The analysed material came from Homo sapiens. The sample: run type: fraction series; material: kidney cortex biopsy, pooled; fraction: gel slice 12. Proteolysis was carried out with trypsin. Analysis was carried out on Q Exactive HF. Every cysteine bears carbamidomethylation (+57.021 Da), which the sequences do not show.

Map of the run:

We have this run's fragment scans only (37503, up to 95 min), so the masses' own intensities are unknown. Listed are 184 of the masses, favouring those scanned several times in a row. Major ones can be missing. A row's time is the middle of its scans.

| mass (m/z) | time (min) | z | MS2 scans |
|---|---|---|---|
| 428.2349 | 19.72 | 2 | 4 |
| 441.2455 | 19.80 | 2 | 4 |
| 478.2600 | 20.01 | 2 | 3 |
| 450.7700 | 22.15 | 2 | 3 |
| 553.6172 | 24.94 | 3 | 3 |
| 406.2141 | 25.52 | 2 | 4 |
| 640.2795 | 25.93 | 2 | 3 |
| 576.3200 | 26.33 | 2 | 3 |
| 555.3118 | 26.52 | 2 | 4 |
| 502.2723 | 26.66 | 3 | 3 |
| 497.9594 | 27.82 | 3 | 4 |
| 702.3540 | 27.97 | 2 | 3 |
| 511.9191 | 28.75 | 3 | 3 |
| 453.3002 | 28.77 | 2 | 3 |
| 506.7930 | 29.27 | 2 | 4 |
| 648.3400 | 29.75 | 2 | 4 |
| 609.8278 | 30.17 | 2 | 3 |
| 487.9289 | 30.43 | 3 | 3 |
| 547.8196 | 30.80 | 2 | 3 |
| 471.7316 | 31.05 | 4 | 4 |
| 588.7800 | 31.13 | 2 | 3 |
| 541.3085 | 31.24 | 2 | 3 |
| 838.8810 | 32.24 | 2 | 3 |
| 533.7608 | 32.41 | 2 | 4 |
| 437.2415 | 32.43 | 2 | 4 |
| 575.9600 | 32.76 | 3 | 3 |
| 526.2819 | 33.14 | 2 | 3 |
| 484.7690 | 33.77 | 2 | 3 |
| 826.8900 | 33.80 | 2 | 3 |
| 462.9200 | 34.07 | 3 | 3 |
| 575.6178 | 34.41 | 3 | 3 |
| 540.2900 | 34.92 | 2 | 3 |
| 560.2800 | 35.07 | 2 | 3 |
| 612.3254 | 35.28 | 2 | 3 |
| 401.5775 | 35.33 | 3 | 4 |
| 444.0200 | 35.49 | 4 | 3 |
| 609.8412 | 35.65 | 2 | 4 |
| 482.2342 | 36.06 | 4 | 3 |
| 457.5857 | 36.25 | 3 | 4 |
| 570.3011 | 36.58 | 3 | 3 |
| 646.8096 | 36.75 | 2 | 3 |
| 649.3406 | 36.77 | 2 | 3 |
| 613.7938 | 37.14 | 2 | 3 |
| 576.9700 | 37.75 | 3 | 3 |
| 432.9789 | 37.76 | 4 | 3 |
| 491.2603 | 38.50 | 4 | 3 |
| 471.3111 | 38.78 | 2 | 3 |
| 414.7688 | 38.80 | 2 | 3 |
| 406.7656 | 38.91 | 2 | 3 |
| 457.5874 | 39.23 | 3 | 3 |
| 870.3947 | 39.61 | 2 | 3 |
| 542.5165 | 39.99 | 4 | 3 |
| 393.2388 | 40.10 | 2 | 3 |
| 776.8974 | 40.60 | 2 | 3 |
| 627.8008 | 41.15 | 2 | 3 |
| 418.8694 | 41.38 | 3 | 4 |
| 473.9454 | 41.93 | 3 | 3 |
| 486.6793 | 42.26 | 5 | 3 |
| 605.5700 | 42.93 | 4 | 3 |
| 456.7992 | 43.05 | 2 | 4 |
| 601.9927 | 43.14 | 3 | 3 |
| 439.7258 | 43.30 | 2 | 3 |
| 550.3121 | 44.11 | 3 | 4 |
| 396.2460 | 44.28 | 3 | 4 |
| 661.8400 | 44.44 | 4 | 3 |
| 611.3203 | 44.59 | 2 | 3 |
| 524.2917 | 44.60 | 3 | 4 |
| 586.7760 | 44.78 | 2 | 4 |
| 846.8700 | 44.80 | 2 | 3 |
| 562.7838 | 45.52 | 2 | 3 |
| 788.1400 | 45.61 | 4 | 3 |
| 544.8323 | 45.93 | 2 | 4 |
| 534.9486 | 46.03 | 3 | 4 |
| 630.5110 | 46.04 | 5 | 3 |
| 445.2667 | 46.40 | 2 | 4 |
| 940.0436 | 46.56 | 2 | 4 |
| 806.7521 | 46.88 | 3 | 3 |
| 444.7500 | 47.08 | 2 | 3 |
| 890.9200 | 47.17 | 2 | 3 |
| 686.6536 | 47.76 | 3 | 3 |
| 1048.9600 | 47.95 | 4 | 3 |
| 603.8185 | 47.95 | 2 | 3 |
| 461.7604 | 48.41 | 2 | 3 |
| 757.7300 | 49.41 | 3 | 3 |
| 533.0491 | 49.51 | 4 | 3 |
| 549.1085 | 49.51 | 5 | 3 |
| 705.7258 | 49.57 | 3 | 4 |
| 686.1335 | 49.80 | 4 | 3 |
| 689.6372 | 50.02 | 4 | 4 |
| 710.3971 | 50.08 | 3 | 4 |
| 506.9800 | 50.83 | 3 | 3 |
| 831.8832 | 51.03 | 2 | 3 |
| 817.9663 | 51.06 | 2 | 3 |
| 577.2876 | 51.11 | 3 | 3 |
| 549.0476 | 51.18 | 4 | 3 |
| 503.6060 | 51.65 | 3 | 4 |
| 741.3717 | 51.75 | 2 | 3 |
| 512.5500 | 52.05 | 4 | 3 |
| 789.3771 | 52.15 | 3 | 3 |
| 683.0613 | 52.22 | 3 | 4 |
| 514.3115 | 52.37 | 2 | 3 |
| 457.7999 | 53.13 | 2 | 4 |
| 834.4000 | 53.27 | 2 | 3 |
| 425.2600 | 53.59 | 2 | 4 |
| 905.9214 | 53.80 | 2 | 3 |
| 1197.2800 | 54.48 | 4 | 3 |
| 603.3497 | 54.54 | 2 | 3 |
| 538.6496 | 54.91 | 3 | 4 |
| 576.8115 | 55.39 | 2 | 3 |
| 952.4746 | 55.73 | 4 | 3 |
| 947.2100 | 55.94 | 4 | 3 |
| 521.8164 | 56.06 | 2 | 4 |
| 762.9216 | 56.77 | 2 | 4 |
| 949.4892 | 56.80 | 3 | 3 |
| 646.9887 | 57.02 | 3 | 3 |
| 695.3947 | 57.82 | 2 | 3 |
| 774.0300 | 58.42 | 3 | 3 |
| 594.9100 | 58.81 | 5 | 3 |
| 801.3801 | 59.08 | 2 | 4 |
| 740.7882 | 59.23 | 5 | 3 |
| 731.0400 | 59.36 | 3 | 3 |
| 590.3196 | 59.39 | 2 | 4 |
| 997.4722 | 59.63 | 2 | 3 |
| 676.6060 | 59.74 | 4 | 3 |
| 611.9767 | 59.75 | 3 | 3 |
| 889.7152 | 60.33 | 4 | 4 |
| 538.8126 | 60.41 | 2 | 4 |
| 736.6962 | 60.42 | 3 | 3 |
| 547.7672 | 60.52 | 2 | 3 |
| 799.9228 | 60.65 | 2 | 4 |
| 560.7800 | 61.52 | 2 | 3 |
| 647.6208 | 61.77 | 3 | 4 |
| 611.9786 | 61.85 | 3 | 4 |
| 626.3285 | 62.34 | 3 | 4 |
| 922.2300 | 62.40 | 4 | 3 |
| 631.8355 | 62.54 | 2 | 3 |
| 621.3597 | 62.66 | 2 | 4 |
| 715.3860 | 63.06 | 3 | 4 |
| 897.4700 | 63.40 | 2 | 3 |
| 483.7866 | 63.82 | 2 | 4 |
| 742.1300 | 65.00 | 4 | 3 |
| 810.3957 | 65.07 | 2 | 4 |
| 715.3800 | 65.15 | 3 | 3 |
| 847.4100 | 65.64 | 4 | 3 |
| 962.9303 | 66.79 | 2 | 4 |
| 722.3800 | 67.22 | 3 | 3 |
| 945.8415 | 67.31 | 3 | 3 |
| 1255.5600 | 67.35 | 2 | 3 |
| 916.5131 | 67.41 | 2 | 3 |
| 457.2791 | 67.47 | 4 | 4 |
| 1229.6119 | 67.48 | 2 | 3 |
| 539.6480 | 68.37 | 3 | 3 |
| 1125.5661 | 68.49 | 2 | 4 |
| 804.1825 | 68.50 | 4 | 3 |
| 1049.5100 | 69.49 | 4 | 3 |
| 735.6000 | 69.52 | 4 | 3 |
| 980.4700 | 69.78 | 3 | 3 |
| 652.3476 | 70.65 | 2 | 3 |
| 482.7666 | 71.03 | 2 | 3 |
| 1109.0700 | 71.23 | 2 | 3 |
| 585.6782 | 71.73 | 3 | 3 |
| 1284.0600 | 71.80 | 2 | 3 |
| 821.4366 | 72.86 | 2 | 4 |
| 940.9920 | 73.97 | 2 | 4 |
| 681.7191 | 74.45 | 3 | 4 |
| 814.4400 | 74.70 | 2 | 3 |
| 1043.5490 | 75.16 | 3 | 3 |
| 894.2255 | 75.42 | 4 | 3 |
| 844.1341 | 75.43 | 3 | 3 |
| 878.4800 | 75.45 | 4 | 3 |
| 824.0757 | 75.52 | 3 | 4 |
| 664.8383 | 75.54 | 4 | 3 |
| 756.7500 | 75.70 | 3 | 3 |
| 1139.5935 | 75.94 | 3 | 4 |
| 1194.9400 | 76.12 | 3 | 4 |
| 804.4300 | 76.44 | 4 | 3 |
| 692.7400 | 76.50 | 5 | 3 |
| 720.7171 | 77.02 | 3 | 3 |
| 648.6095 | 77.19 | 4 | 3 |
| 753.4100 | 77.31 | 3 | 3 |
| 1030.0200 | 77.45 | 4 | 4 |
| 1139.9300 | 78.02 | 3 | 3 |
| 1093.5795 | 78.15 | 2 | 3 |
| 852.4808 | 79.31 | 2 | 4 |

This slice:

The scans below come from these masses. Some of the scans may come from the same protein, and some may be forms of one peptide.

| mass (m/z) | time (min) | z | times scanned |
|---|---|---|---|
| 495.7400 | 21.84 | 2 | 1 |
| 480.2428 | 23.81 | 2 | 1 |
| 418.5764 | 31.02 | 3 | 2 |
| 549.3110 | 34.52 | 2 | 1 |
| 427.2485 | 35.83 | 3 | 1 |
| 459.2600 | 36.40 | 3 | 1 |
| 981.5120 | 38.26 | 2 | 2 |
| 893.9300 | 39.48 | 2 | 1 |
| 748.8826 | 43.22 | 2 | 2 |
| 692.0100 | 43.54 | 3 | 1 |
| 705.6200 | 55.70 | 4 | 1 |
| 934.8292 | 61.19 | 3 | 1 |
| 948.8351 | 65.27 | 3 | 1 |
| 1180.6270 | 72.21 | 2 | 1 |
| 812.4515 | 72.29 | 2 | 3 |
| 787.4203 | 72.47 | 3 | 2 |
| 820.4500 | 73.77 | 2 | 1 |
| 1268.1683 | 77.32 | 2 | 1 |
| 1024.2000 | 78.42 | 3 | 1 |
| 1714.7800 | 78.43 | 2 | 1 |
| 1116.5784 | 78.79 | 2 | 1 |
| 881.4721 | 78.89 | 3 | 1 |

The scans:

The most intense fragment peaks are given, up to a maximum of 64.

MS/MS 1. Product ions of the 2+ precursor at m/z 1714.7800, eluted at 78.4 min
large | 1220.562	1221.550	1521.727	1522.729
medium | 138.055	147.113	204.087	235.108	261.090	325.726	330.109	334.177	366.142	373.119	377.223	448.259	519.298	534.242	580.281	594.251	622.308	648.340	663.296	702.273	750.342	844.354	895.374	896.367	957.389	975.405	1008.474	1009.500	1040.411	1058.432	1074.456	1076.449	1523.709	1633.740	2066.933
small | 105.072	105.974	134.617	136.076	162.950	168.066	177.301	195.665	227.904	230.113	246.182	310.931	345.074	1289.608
Possible identities:
#1 AYVMESMTYLTAGMLDQPGFPDCSIEAAMVK as its M+2 isotope (0.65)
#2 AYVMESMTYLTAGMLDQ(deam)PGFPDCSIEAAMVK as its M+1 isotope (0.25)
Deamidation and a 13C precursor both add about 1 Da.
Protein: Complex I assembly factor ACAD9, mitochondrial (ACAD9, Q9H845)
Peak identities for the first candidate: [(136.076, "immonium Y"), (147.113, "y1"), (230.113, "internal TAG"), (235.108, "b2"), (246.182, "y2"), (261.090, "internal ME"), (334.177, "b3"), (373.119, "internal PDC"), (377.223, "y3"), (448.259, "y4"), (519.298, "y5"), (594.251, "b5"), (648.340, "y6"), (895.374, "b8-H2O"), (1008.474, "y9"), (1058.432, "b9-H2O"), (1076.449, "b9"), (1220.562, "y11"), (1521.727, "y14"), (1522.729, "y14 M+1")]

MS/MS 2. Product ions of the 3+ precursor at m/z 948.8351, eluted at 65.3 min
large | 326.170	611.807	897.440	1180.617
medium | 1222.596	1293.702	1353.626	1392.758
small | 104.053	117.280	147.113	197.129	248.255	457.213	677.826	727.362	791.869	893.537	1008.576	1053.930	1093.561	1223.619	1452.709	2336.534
Possible identities:
#1 (ac)-EQARAEGIPVEMVVIGDDSAFTVLKK (0.25)
Protein: Triokinase/FMN cyclase (TKFC, Q3LXA3), if the peptide is right
Peak identities: [(104.053, "immonium M"), (147.113, "y1"), (197.129, "internal PV"), (326.170, "internal PVE"), (457.213, "internal PVEM"), (611.807, "b11^2+"), (893.537, "y8"), (897.440, "b8"), (1008.576, "y9"), (1093.561, "b10"), (1180.617, "y11"), (1222.596, "b11"), (1293.702, "y12"), (1353.626, "b12"), (1392.758, "y13"), (1452.709, "b13")]

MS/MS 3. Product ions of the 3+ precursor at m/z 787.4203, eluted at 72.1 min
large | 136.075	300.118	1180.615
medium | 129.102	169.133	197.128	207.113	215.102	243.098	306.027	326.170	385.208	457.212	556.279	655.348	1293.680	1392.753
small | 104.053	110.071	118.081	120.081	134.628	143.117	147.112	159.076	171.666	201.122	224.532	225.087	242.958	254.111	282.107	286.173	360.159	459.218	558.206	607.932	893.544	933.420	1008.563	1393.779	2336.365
Possible identities:
#1 (ac)-AEGIPVEMVVIGDDSAFTVLKK (0.35)
Protein: Triokinase/FMN cyclase (TKFC, Q3LXA3), if the peptide is right
Peak identities: [(104.053, "immonium M"), (120.081, "immonium F"), (129.102, "y1-H2O"), (147.112, "y1"), (159.076, "internal SA"), (169.133, "internal PV-CO"), (197.128, "internal PV"), (201.122, "internal TV"), (215.102, "a2"), (225.087, "b2-H2O"), (243.098, "b2"), (282.107, "b3-H2O"), (300.118, "b3"), (326.170, "internal PVE"), (360.159, "internal VEM"), (385.208, "internal VIGD"), (457.212, "internal PVEM"), (556.279, "internal PVEMV"), (655.348, "internal PVEMVV"), (893.544, "y8"), (1008.563, "y9"), (1180.615, "b11"), (1293.680, "y12"), (1392.753, "y13")]

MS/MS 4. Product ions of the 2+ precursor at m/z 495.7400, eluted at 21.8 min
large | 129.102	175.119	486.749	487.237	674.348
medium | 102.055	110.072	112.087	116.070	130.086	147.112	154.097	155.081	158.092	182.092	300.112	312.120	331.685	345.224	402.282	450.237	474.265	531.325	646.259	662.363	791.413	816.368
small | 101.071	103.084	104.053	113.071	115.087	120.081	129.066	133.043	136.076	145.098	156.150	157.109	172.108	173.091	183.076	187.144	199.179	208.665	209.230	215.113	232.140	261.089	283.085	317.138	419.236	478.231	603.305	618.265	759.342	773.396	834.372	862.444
Possible identities:
#1 CRAEELGR (0.90)
Protein: Mitochondrial potassium channel ATP-binding subunit (ABCB8, Q9NUT2)
Peak identities: [(102.055, "immonium E"), (112.087, "immonium R-NH3"), (133.043, "a1"), (157.109, "y1-H2O"), (158.092, "y1-NH3"), (175.119, "y1"), (215.113, "y2-NH3"), (232.140, "y2"), (300.112, "b2-NH3"), (317.138, "b2"), (345.224, "y3"), (474.265, "y4"), (603.305, "y5"), (618.265, "a5"), (646.259, "b5"), (674.348, "y6"), (759.342, "b6"), (816.368, "b7")]

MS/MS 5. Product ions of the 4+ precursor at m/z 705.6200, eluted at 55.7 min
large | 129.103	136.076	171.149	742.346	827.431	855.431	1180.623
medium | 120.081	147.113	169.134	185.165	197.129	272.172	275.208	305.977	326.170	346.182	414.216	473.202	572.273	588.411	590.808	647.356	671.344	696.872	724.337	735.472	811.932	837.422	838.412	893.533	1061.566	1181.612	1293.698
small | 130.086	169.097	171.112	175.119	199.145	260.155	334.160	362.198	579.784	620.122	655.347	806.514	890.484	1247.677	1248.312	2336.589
Possible identities:
#1 EQARAEGIPVEM(ox)VVIGDDSAFTVLKK as its M+1 isotope (0.85)
Protein: Triokinase/FMN cyclase (TKFC, Q3LXA3)
Peak identities: [(120.081, "immonium F"), (129.103, "y1-H2O"), (130.086, "y1-NH3"), (147.113, "y1"), (169.134, "internal PV-CO"), (171.112, "internal GI"), (171.149, "internal VV-CO"), (197.129, "internal PV"), (199.145, "internal VV"), (275.208, "y2"), (326.170, "internal PVE"), (334.160, "b6-H2O^2+"), (346.182, "internal M(ox)VV"), (572.273, "internal PVEM(ox)V"), (588.411, "y5"), (590.808, "b11^2+"), (647.356, "y12^2+"), (655.347, "y18^3+"), (671.344, "internal PVEM(ox)VV"), (724.337, "b7-H2O"), (735.472, "y6"), (742.346, "b7"), (806.514, "y7"), (827.431, "a8"), (837.422, "b8-H2O"), (838.412, "b8-NH3"), (855.431, "b8"), (893.533, "y8"), (1180.623, "y11"), (1293.698, "y12")]

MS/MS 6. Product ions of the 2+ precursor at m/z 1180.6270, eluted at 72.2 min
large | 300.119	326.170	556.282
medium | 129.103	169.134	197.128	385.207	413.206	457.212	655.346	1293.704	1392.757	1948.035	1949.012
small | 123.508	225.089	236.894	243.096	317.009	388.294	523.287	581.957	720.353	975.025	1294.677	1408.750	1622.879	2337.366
Possible identities:
#1 (ac)-AEGIPVEMVVIGDDSAFTVLKK (0.25)
Protein: Triokinase/FMN cyclase (TKFC, Q3LXA3), if the peptide is right
Peak identities: [(129.103, "y1-H2O"), (225.089, "b2-H2O"), (243.096, "b2"), (300.119, "b3"), (326.170, "internal PVE"), (385.207, "a4"), (388.294, "y3"), (413.206, "b4"), (457.212, "internal PVEM"), (556.282, "internal PVEMV"), (655.346, "internal PVEMVV"), (720.353, "b7-H2O"), (1293.704, "y12"), (1392.757, "y13"), (1622.879, "y15"), (1948.035, "y18")]

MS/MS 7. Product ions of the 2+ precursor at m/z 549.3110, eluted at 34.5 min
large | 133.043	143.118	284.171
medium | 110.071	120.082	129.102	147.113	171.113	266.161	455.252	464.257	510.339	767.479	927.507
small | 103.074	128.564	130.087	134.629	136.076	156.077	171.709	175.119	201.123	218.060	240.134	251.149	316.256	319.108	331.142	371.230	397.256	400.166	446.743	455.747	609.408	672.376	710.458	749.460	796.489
Possible identities:
#1 GLCGTVLIHK (0.99)
Protein: Triokinase/FMN cyclase (TKFC, Q3LXA3)
Peak identities: [(110.071, "immonium H"), (129.102, "y1-H2O"), (130.087, "y1-NH3"), (133.043, "immonium C(cam)"), (143.118, "a2"), (147.113, "y1"), (171.113, "b2"), (201.123, "internal TV"), (218.060, "internal CG"), (251.149, "internal IH"), (266.161, "y2-H2O"), (284.171, "y2"), (319.108, "internal CGT"), (331.142, "b3"), (371.230, "internal GTVL"), (397.256, "y3"), (455.252, "y8-H2O^2+"), (455.747, "y8-NH3^2+"), (464.257, "y8^2+"), (510.339, "y4"), (609.408, "y5"), (710.458, "y6"), (749.460, "y7-H2O"), (767.479, "y7"), (927.507, "y8")]

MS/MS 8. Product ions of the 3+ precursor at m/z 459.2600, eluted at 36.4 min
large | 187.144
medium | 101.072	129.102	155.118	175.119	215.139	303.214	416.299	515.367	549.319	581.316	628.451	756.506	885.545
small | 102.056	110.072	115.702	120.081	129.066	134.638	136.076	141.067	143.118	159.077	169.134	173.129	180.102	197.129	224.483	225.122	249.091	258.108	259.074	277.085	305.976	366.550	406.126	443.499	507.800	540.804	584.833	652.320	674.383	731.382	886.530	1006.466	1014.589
Possible identities:
#1 TIM(ox)EEQLVLKR (0.99)
Protein: Complex I assembly factor ACAD9, mitochondrial (ACAD9, Q9H845)
Peak identities: [(101.072, "immonium Q"), (102.056, "immonium E"), (175.119, "y1"), (187.144, "a2"), (197.129, "b2-H2O"), (215.139, "b2"), (249.091, "internal M(ox)E-CO"), (258.108, "internal EQ"), (259.074, "internal M(ox)E-H2O"), (277.085, "internal M(ox)E"), (303.214, "y2"), (406.126, "internal M(ox)EE"), (416.299, "y3"), (507.800, "y8^2+"), (515.367, "y4"), (549.319, "y9-CH4SO^2+"), (581.316, "y9^2+"), (628.451, "y5"), (756.506, "y6"), (885.545, "y7"), (1014.589, "y8")]

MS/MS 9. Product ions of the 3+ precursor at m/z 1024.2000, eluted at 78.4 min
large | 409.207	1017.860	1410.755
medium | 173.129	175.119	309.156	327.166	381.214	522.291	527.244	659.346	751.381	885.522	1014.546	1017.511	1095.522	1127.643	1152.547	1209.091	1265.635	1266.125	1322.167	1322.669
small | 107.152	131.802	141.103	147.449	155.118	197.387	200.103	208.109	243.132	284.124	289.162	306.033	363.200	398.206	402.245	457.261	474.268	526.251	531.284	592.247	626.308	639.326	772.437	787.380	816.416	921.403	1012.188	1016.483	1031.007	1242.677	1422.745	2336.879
Possible identities:
#1 QPTVLILDEATSALDAESERVVQEALDR as its M+2 isotope (0.90)
Protein: Mitochondrial potassium channel ATP-binding subunit (ABCB8, Q9NUT2)
Peak identities: [(175.119, "y1"), (208.109, "b2-H2O"), (309.156, "b3-H2O"), (327.166, "b3"), (409.207, "b4-NH3"), (474.268, "y4"), (522.291, "b5-NH3"), (751.381, "y13^2+"), (1017.860, "prec-NH3^3+"), (1152.547, "y21^2+"), (1209.091, "y22^2+"), (1265.635, "y23^2+"), (1266.125, "y23^2+ M+1"), (1322.167, "y24^2+"), (1322.669, "b13-NH3")]

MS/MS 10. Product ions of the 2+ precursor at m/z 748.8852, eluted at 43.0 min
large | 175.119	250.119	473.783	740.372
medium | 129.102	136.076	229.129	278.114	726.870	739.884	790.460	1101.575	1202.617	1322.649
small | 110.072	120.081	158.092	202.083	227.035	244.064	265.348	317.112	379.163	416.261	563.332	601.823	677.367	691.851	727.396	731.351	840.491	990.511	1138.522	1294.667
Possible identities:
#1 NYTGDRLNFGLAR (0.99)
Protein: Triokinase/FMN cyclase (TKFC, Q3LXA3)
Peak identities: [(120.081, "immonium F"), (136.076, "immonium Y"), (158.092, "y1-NH3"), (175.119, "y1"), (229.129, "y2-NH3"), (250.119, "a2"), (278.114, "b2"), (379.163, "b3"), (416.261, "y4"), (473.783, "y8^2+"), (563.332, "y5"), (601.823, "y11-NH3^2+"), (677.367, "y6"), (691.851, "y12^2+"), (739.884, "prec-H2O^2+"), (740.372, "prec-NH3^2+"), (790.460, "y7"), (1101.575, "y10-NH3"), (1138.522, "b10"), (1202.617, "y11-NH3"), (1322.649, "b12")]

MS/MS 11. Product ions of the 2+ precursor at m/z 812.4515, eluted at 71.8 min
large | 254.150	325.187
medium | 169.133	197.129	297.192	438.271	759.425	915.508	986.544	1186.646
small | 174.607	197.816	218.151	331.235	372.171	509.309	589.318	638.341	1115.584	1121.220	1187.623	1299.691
Possible identities:
#1 (+26)-VAGALAEAGVGLEEIAK (0.90)
Protein: Triokinase/FMN cyclase (TKFC, Q3LXA3)
Peak identities: [(169.133, "a2"), (197.129, "b2"), (218.151, "y2"), (254.150, "b3"), (297.192, "a4"), (325.187, "b4"), (331.235, "y3"), (438.271, "b5"), (509.309, "b6"), (589.318, "y5"), (638.341, "b7"), (759.425, "y7"), (915.508, "y9"), (986.544, "y10"), (1115.584, "y11"), (1186.646, "y12"), (1299.691, "y13")]

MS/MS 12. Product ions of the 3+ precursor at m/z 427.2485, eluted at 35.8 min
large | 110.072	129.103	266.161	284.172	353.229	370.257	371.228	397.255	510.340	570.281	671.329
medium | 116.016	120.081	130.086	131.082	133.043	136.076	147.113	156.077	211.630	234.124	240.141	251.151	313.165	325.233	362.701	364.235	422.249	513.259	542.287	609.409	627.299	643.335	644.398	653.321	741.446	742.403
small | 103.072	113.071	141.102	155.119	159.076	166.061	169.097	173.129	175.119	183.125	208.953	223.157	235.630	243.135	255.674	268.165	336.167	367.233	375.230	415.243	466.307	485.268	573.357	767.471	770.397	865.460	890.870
Against scan 7, the neutral mass is about 182.12 Da heavier. Shared peaks include scan 7's y1, y2, y3, y4, y5 and y7. Shifted by that mass: scan 7's b2 to 353.229 (b3 here), b3 to 513.259 (b4 here).
Possible identities:
#1 (+26)-RGLCGTVLIHK (0.80)
Protein: Triokinase/FMN cyclase (TKFC, Q3LXA3), if the peptide is right
Peak identities: [(110.072, "immonium H"), (129.103, "y1-H2O"), (130.086, "y1-NH3"), (131.082, "internal GT-CO"), (133.043, "immonium C(cam)"), (147.113, "y1"), (159.076, "internal GT"), (183.125, "b1"), (223.157, "internal IH-CO"), (251.151, "internal IH"), (255.674, "y4^2+"), (266.161, "y2-H2O"), (284.172, "y2"), (325.233, "a3"), (336.167, "b6^2+"), (353.229, "b3"), (364.235, "internal LIH"), (371.228, "internal GTVL"), (397.255, "y3"), (485.268, "a4"), (510.340, "y4"), (513.259, "b4"), (542.287, "a5"), (570.281, "b5"), (609.409, "y5"), (643.335, "a6"), (653.321, "b6-H2O"), (671.329, "b6"), (742.403, "a7"), (767.471, "y7"), (770.397, "b7")]

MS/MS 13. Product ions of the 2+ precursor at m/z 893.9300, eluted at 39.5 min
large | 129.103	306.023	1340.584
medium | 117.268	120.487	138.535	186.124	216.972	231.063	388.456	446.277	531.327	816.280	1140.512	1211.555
Possible identities:
#1 FGKLEASDEEVYTAAR as its M+1 isotope (0.60)
Protein: Mitochondrial potassium channel ATP-binding subunit (ABCB8, Q9NUT2), if the peptide is right
Peak identities: [(446.277, "b4"), (1140.512, "y10"), (1211.555, "y11"), (1340.584, "y12")]

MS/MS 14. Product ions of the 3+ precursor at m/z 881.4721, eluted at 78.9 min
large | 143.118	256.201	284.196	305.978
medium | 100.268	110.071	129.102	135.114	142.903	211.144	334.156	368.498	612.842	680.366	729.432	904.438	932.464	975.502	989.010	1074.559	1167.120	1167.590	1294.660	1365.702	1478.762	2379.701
Possible identities:
#1 IPVENILGEVGDGFKVAMNILNSGR (0.90)
Protein: Complex I assembly factor ACAD9, mitochondrial (ACAD9, Q9H845)
Peak identities: [(211.144, "b2"), (284.196, "internal ILG"), (932.464, "y18^2+"), (975.502, "y9"), (989.010, "y19^2+"), (1074.559, "y10"), (1167.120, "y22^2+")]

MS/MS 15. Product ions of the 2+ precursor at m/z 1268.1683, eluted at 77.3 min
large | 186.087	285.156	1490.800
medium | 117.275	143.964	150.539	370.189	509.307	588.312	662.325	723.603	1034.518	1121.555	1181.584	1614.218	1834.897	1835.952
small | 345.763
Possible identities:
#1 GQVVGFISQEPVLFGTTIMENIR (0.90)
Protein: Mitochondrial potassium channel ATP-binding subunit (ABCB8, Q9NUT2)
Peak identities: [(186.087, "b2"), (285.156, "b3"), (588.312, "b6"), (662.325, "y5"), (1034.518, "y9"), (1181.584, "y10"), (1490.800, "y13")]

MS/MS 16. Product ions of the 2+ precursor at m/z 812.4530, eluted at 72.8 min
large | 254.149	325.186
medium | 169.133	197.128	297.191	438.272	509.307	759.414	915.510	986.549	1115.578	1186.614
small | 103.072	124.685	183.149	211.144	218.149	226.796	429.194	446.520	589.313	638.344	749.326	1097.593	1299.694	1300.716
The same precursor as scan 11. Shared peaks include scan 11's b7, y2, y5, y7, y9, y10, y11 and y13.
Possible identities:
#1 (+26)-VAGALAEAGVGLEEIAK (0.90)
Protein: Triokinase/FMN cyclase (TKFC, Q3LXA3)
Peak identities: [(169.133, "a2"), (197.128, "b2"), (218.149, "y2"), (254.149, "b3"), (297.191, "a4"), (325.186, "b4"), (429.194, "internal GLEE"), (438.272, "b5"), (509.307, "b6"), (589.313, "y5"), (638.344, "b7"), (759.414, "y7"), (915.510, "y9"), (986.549, "y10"), (1097.593, "y11-H2O"), (1115.578, "y11"), (1186.614, "y12"), (1299.694, "y13")]

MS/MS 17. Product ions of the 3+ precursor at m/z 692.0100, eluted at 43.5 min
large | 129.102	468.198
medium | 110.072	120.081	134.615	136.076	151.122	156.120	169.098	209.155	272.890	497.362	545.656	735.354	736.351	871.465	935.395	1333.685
Possible identities:
#1 KGFIGPGVDVPAPDM(ox)NTGER as its M+1 isotope (0.60)
Protein: Glutamate dehydrogenase 2, mitochondrial (GLUD2, P49448), if the peptide is right
Peak identities: [(120.081, "immonium F"), (169.098, "b2-NH3"), (468.198, "y8^2+"), (871.465, "b9"), (935.395, "y8"), (1333.685, "b14-NH3")]

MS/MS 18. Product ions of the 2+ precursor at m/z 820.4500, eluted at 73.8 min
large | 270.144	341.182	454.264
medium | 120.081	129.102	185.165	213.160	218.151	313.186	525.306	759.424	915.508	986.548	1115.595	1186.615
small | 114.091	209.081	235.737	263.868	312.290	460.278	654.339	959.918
Against scan 16, the neutral mass is about 15.99 Da heavier. The peaks in common include that scan's y2, y7, y9, y10, y11 and y12. Moved by the same mass: that scan's b3 to 270.144, b4 to 341.182, b5 to 454.264, b6 to 525.306, b7 to 654.339.
Possible identities:
#1 (ac)-VAGALAEAGVGLEEIAK (0.90)
Protein: Triokinase/FMN cyclase (TKFC, Q3LXA3)
Peak identities: [(114.091, "a1"), (129.102, "y1-H2O"), (218.151, "y2"), (270.144, "b3"), (313.186, "a4"), (341.182, "b4"), (454.264, "b5"), (460.278, "y4"), (525.306, "b6"), (654.339, "b7"), (759.424, "y7"), (915.508, "y9"), (986.548, "y10"), (1115.595, "y11"), (1186.615, "y12")]

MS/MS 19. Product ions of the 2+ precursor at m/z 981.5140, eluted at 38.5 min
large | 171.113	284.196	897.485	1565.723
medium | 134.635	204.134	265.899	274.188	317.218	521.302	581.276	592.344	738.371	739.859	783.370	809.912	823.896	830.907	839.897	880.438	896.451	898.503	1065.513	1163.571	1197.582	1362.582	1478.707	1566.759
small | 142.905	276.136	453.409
Possible identities:
#1 VALLSGGGSGHEPAHAGFIGK (0.90)
Protein: Triokinase/FMN cyclase (TKFC, Q3LXA3)
Peak identities: [(171.113, "b2"), (204.134, "y2"), (284.196, "b3"), (317.218, "y3"), (521.302, "y5"), (592.344, "y6"), (739.859, "y16^2+"), (783.370, "y17^2+"), (830.907, "y18-H2O^2+"), (896.451, "y19^2+"), (897.485, "y9"), (1065.513, "b12"), (1478.707, "y16"), (1565.723, "y17")]

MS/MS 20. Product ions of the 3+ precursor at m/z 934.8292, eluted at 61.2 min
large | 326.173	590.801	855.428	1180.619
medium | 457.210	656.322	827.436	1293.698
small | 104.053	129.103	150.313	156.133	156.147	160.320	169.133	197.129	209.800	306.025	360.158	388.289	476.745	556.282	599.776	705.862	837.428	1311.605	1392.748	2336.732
Possible identities:
#1 EQARAEGIPVEMVVIGDDSAFTVLKK (0.90)
Protein: Triokinase/FMN cyclase (TKFC, Q3LXA3)
Peak identities: [(104.053, "immonium M"), (129.103, "y1-H2O"), (169.133, "internal PV-CO"), (197.129, "internal PV"), (326.173, "internal PVE"), (360.158, "internal VEM"), (388.289, "y3"), (457.210, "internal PVEM"), (476.745, "b9^2+"), (556.282, "b5"), (590.801, "b11^2+"), (656.322, "b12^2+"), (705.862, "b13^2+"), (827.436, "a8"), (837.428, "b8-H2O"), (855.428, "b8"), (1293.698, "y12"), (1392.748, "y13")]

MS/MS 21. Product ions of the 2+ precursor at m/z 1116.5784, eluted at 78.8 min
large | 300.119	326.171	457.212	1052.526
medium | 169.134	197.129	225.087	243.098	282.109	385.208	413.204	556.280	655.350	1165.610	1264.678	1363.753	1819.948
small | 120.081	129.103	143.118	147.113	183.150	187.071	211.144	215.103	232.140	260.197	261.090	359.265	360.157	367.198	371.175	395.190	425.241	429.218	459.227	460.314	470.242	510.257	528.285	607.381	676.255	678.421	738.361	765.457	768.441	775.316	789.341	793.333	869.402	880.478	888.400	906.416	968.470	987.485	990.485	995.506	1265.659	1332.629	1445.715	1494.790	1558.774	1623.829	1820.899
Possible identities:
#1 (ac)-AEGIPVEMVVIGDDSAFTVLK (0.85)
Protein: Triokinase/FMN cyclase (TKFC, Q3LXA3)
Peak identities: [(120.081, "immonium F"), (129.103, "y1-H2O"), (147.113, "y1"), (169.134, "internal PV-CO"), (183.150, "internal IP-CO"), (187.071, "internal EG"), (197.129, "internal PV"), (211.144, "internal IP"), (215.103, "a2"), (225.087, "b2-H2O"), (243.098, "b2"), (260.197, "y2"), (261.090, "internal EM"), (282.109, "b3-H2O"), (300.119, "b3"), (326.171, "internal PVE"), (359.265, "y3"), (360.157, "internal VEM"), (385.208, "a4"), (395.190, "b4-H2O"), (413.204, "b4"), (457.212, "internal PVEM"), (459.227, "internal VEMV"), (460.314, "y4"), (510.257, "b5"), (556.280, "internal PVEMV"), (607.381, "y5"), (655.350, "internal PVEMVV"), (678.421, "y6"), (738.361, "b7"), (765.457, "y7"), (869.402, "b8"), (880.478, "y8"), (968.470, "b9"), (995.506, "y9"), (1052.526, "y10"), (1165.610, "y11"), (1264.678, "y12"), (1363.753, "y13"), (1494.790, "y14"), (1623.829, "y15"), (1819.948, "y17")]

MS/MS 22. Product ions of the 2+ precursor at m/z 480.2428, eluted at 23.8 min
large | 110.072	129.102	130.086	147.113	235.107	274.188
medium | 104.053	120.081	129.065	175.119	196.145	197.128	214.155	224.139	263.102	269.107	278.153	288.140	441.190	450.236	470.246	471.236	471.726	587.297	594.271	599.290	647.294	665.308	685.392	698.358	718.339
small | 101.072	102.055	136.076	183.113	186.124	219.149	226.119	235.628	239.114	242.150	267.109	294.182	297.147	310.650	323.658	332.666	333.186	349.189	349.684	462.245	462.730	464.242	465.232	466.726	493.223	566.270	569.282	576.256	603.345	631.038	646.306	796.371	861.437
Possible identities:
#1 QIMHTAMK (0.99)
Protein: Glutamate dehydrogenase 2, mitochondrial (GLUD2, P49448)
Peak identities: [(101.072, "a1"), (104.053, "immonium M"), (110.072, "immonium H"), (129.102, "y1-H2O"), (130.086, "y1-NH3"), (147.113, "y1"), (214.155, "a2"), (224.139, "b2-H2O"), (239.114, "internal HT"), (242.150, "b2"), (269.107, "internal MH"), (278.153, "y2"), (297.147, "b5-H2O^2+"), (332.666, "b6-H2O^2+"), (349.189, "y3"), (441.190, "internal MHTA"), (450.236, "y4"), (471.236, "prec-H2O^2+"), (471.726, "prec-NH3^2+"), (493.223, "b4-NH3"), (569.282, "y5-H2O"), (587.297, "y5"), (594.271, "b5-NH3"), (665.308, "b6-NH3"), (718.339, "y6")]

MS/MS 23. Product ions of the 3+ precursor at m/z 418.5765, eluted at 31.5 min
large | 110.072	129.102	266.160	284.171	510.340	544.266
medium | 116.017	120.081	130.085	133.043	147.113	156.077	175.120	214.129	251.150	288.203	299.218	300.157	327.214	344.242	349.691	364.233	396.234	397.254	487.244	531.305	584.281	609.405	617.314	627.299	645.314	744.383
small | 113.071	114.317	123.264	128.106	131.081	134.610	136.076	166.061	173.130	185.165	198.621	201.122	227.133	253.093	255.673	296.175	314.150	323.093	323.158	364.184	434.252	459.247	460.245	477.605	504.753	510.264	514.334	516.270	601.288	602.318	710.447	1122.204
Relative to scan 7, this peptide measures about 156.10 Da heavier. The peaks in common include that scan's y1, y2, y3, y4, y5 and y6. Shifted by that mass: scan 7's b2 to 327.214 (b3 here), b3 to 487.244 (b4 here).
Possible identities:
#1 RGLCGTVLIHK (0.99)
Protein: Triokinase/FMN cyclase (TKFC, Q3LXA3)
Peak identities: [(110.072, "immonium H"), (129.102, "y1-H2O"), (130.085, "y1-NH3"), (133.043, "immonium C(cam)"), (147.113, "y1"), (173.130, "internal TV-CO"), (201.122, "internal TV"), (214.129, "b2"), (251.150, "internal IH"), (255.673, "y4^2+"), (266.160, "y2-H2O"), (284.171, "y2"), (299.218, "a3"), (314.150, "b6-H2O^2+"), (323.158, "b6^2+"), (327.214, "b3"), (364.184, "b7-NH3^2+"), (364.233, "internal LIH"), (397.254, "y3"), (459.247, "a4"), (487.244, "b4"), (510.340, "y4"), (516.270, "a5"), (544.266, "b5"), (609.405, "y5"), (617.314, "a6"), (627.299, "b6-H2O"), (645.314, "b6"), (710.447, "y6"), (744.383, "b7")]

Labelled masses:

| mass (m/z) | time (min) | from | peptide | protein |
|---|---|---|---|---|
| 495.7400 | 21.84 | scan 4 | CRAEELGR | ABCB8 |
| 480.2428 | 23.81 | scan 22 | QIMHTAMK | GLUD2 |
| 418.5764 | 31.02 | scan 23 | RGLCGTVLIHK | TKFC |
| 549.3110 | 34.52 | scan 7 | GLCGTVLIHK | TKFC |
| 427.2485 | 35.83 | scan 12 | (+26)-RGLCGTVLIHK (uncertain) | TKFC, if the peptide is right |
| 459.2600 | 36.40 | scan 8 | TIM(ox)EEQLVLKR | ACAD9 |
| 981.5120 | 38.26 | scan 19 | VALLSGGGSGHEPAHAGFIGK | TKFC |
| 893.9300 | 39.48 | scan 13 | FGKLEASDEEVYTAAR as its M+1 isotope (uncertain) | ABCB8, if the peptide is right |
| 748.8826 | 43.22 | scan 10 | NYTGDRLNFGLAR | TKFC |
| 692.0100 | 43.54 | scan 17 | KGFIGPGVDVPAPDM(ox)NTGER as its M+1 isotope (uncertain) | GLUD2, if the peptide is right |
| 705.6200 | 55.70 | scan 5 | EQARAEGIPVEM(ox)VVIGDDSAFTVLKK as its M+1 isotope | TKFC |
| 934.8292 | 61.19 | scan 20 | EQARAEGIPVEMVVIGDDSAFTVLKK | TKFC |
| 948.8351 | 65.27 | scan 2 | (ac)-EQARAEGIPVEMVVIGDDSAFTVLKK (only a guess) | TKFC, if the peptide is right |
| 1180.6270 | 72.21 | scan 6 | (ac)-AEGIPVEMVVIGDDSAFTVLKK (only a guess) | TKFC, if the peptide is right |
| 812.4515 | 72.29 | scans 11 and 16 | (+26)-VAGALAEAGVGLEEIAK | TKFC |
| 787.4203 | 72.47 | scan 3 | (ac)-AEGIPVEMVVIGDDSAFTVLKK (only a guess) | TKFC, if the peptide is right |
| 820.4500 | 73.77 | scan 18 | (ac)-VAGALAEAGVGLEEIAK | TKFC |
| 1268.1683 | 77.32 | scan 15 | GQVVGFISQEPVLFGTTIMENIR | ABCB8 |
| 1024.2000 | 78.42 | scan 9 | QPTVLILDEATSALDAESERVVQEALDR as its M+2 isotope | ABCB8 |
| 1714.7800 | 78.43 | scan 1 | AYVMESMTYLTAGMLDQPGFPDCSIEAAMVK as its M+2 isotope (uncertain) | ACAD9 |
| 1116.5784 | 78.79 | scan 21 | (ac)-AEGIPVEMVVIGDDSAFTVLK | TKFC |
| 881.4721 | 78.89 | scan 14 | IPVENILGEVGDGFKVAMNILNSGR | ACAD9 |

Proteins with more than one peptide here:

- Scans 1, 8 and 14: 3 peptides of Complex I assembly factor ACAD9, mitochondrial (ACAD9, Q9H845). These scans cover residues 280-304, 353-383 and 522-532 of its 621 residues.
- Scans 4, 9 and 15: 3 peptides of Mitochondrial potassium channel ATP-binding subunit (ABCB8, Q9NUT2). These scans cover residues 366-373, 548-570 and 629-656 of its 735 residues. Scan 13 may belong here too.
- Scans 5, 7, 10, 11, 16, 18, 19, 20, 21 and 23: 7 peptides of Triokinase/FMN cyclase (TKFC, Q3LXA3). These scans cover residues 49-69, 110-148 and 152-179 of its 575 residues. Scans 2, 3, 6 and 12 may belong here too.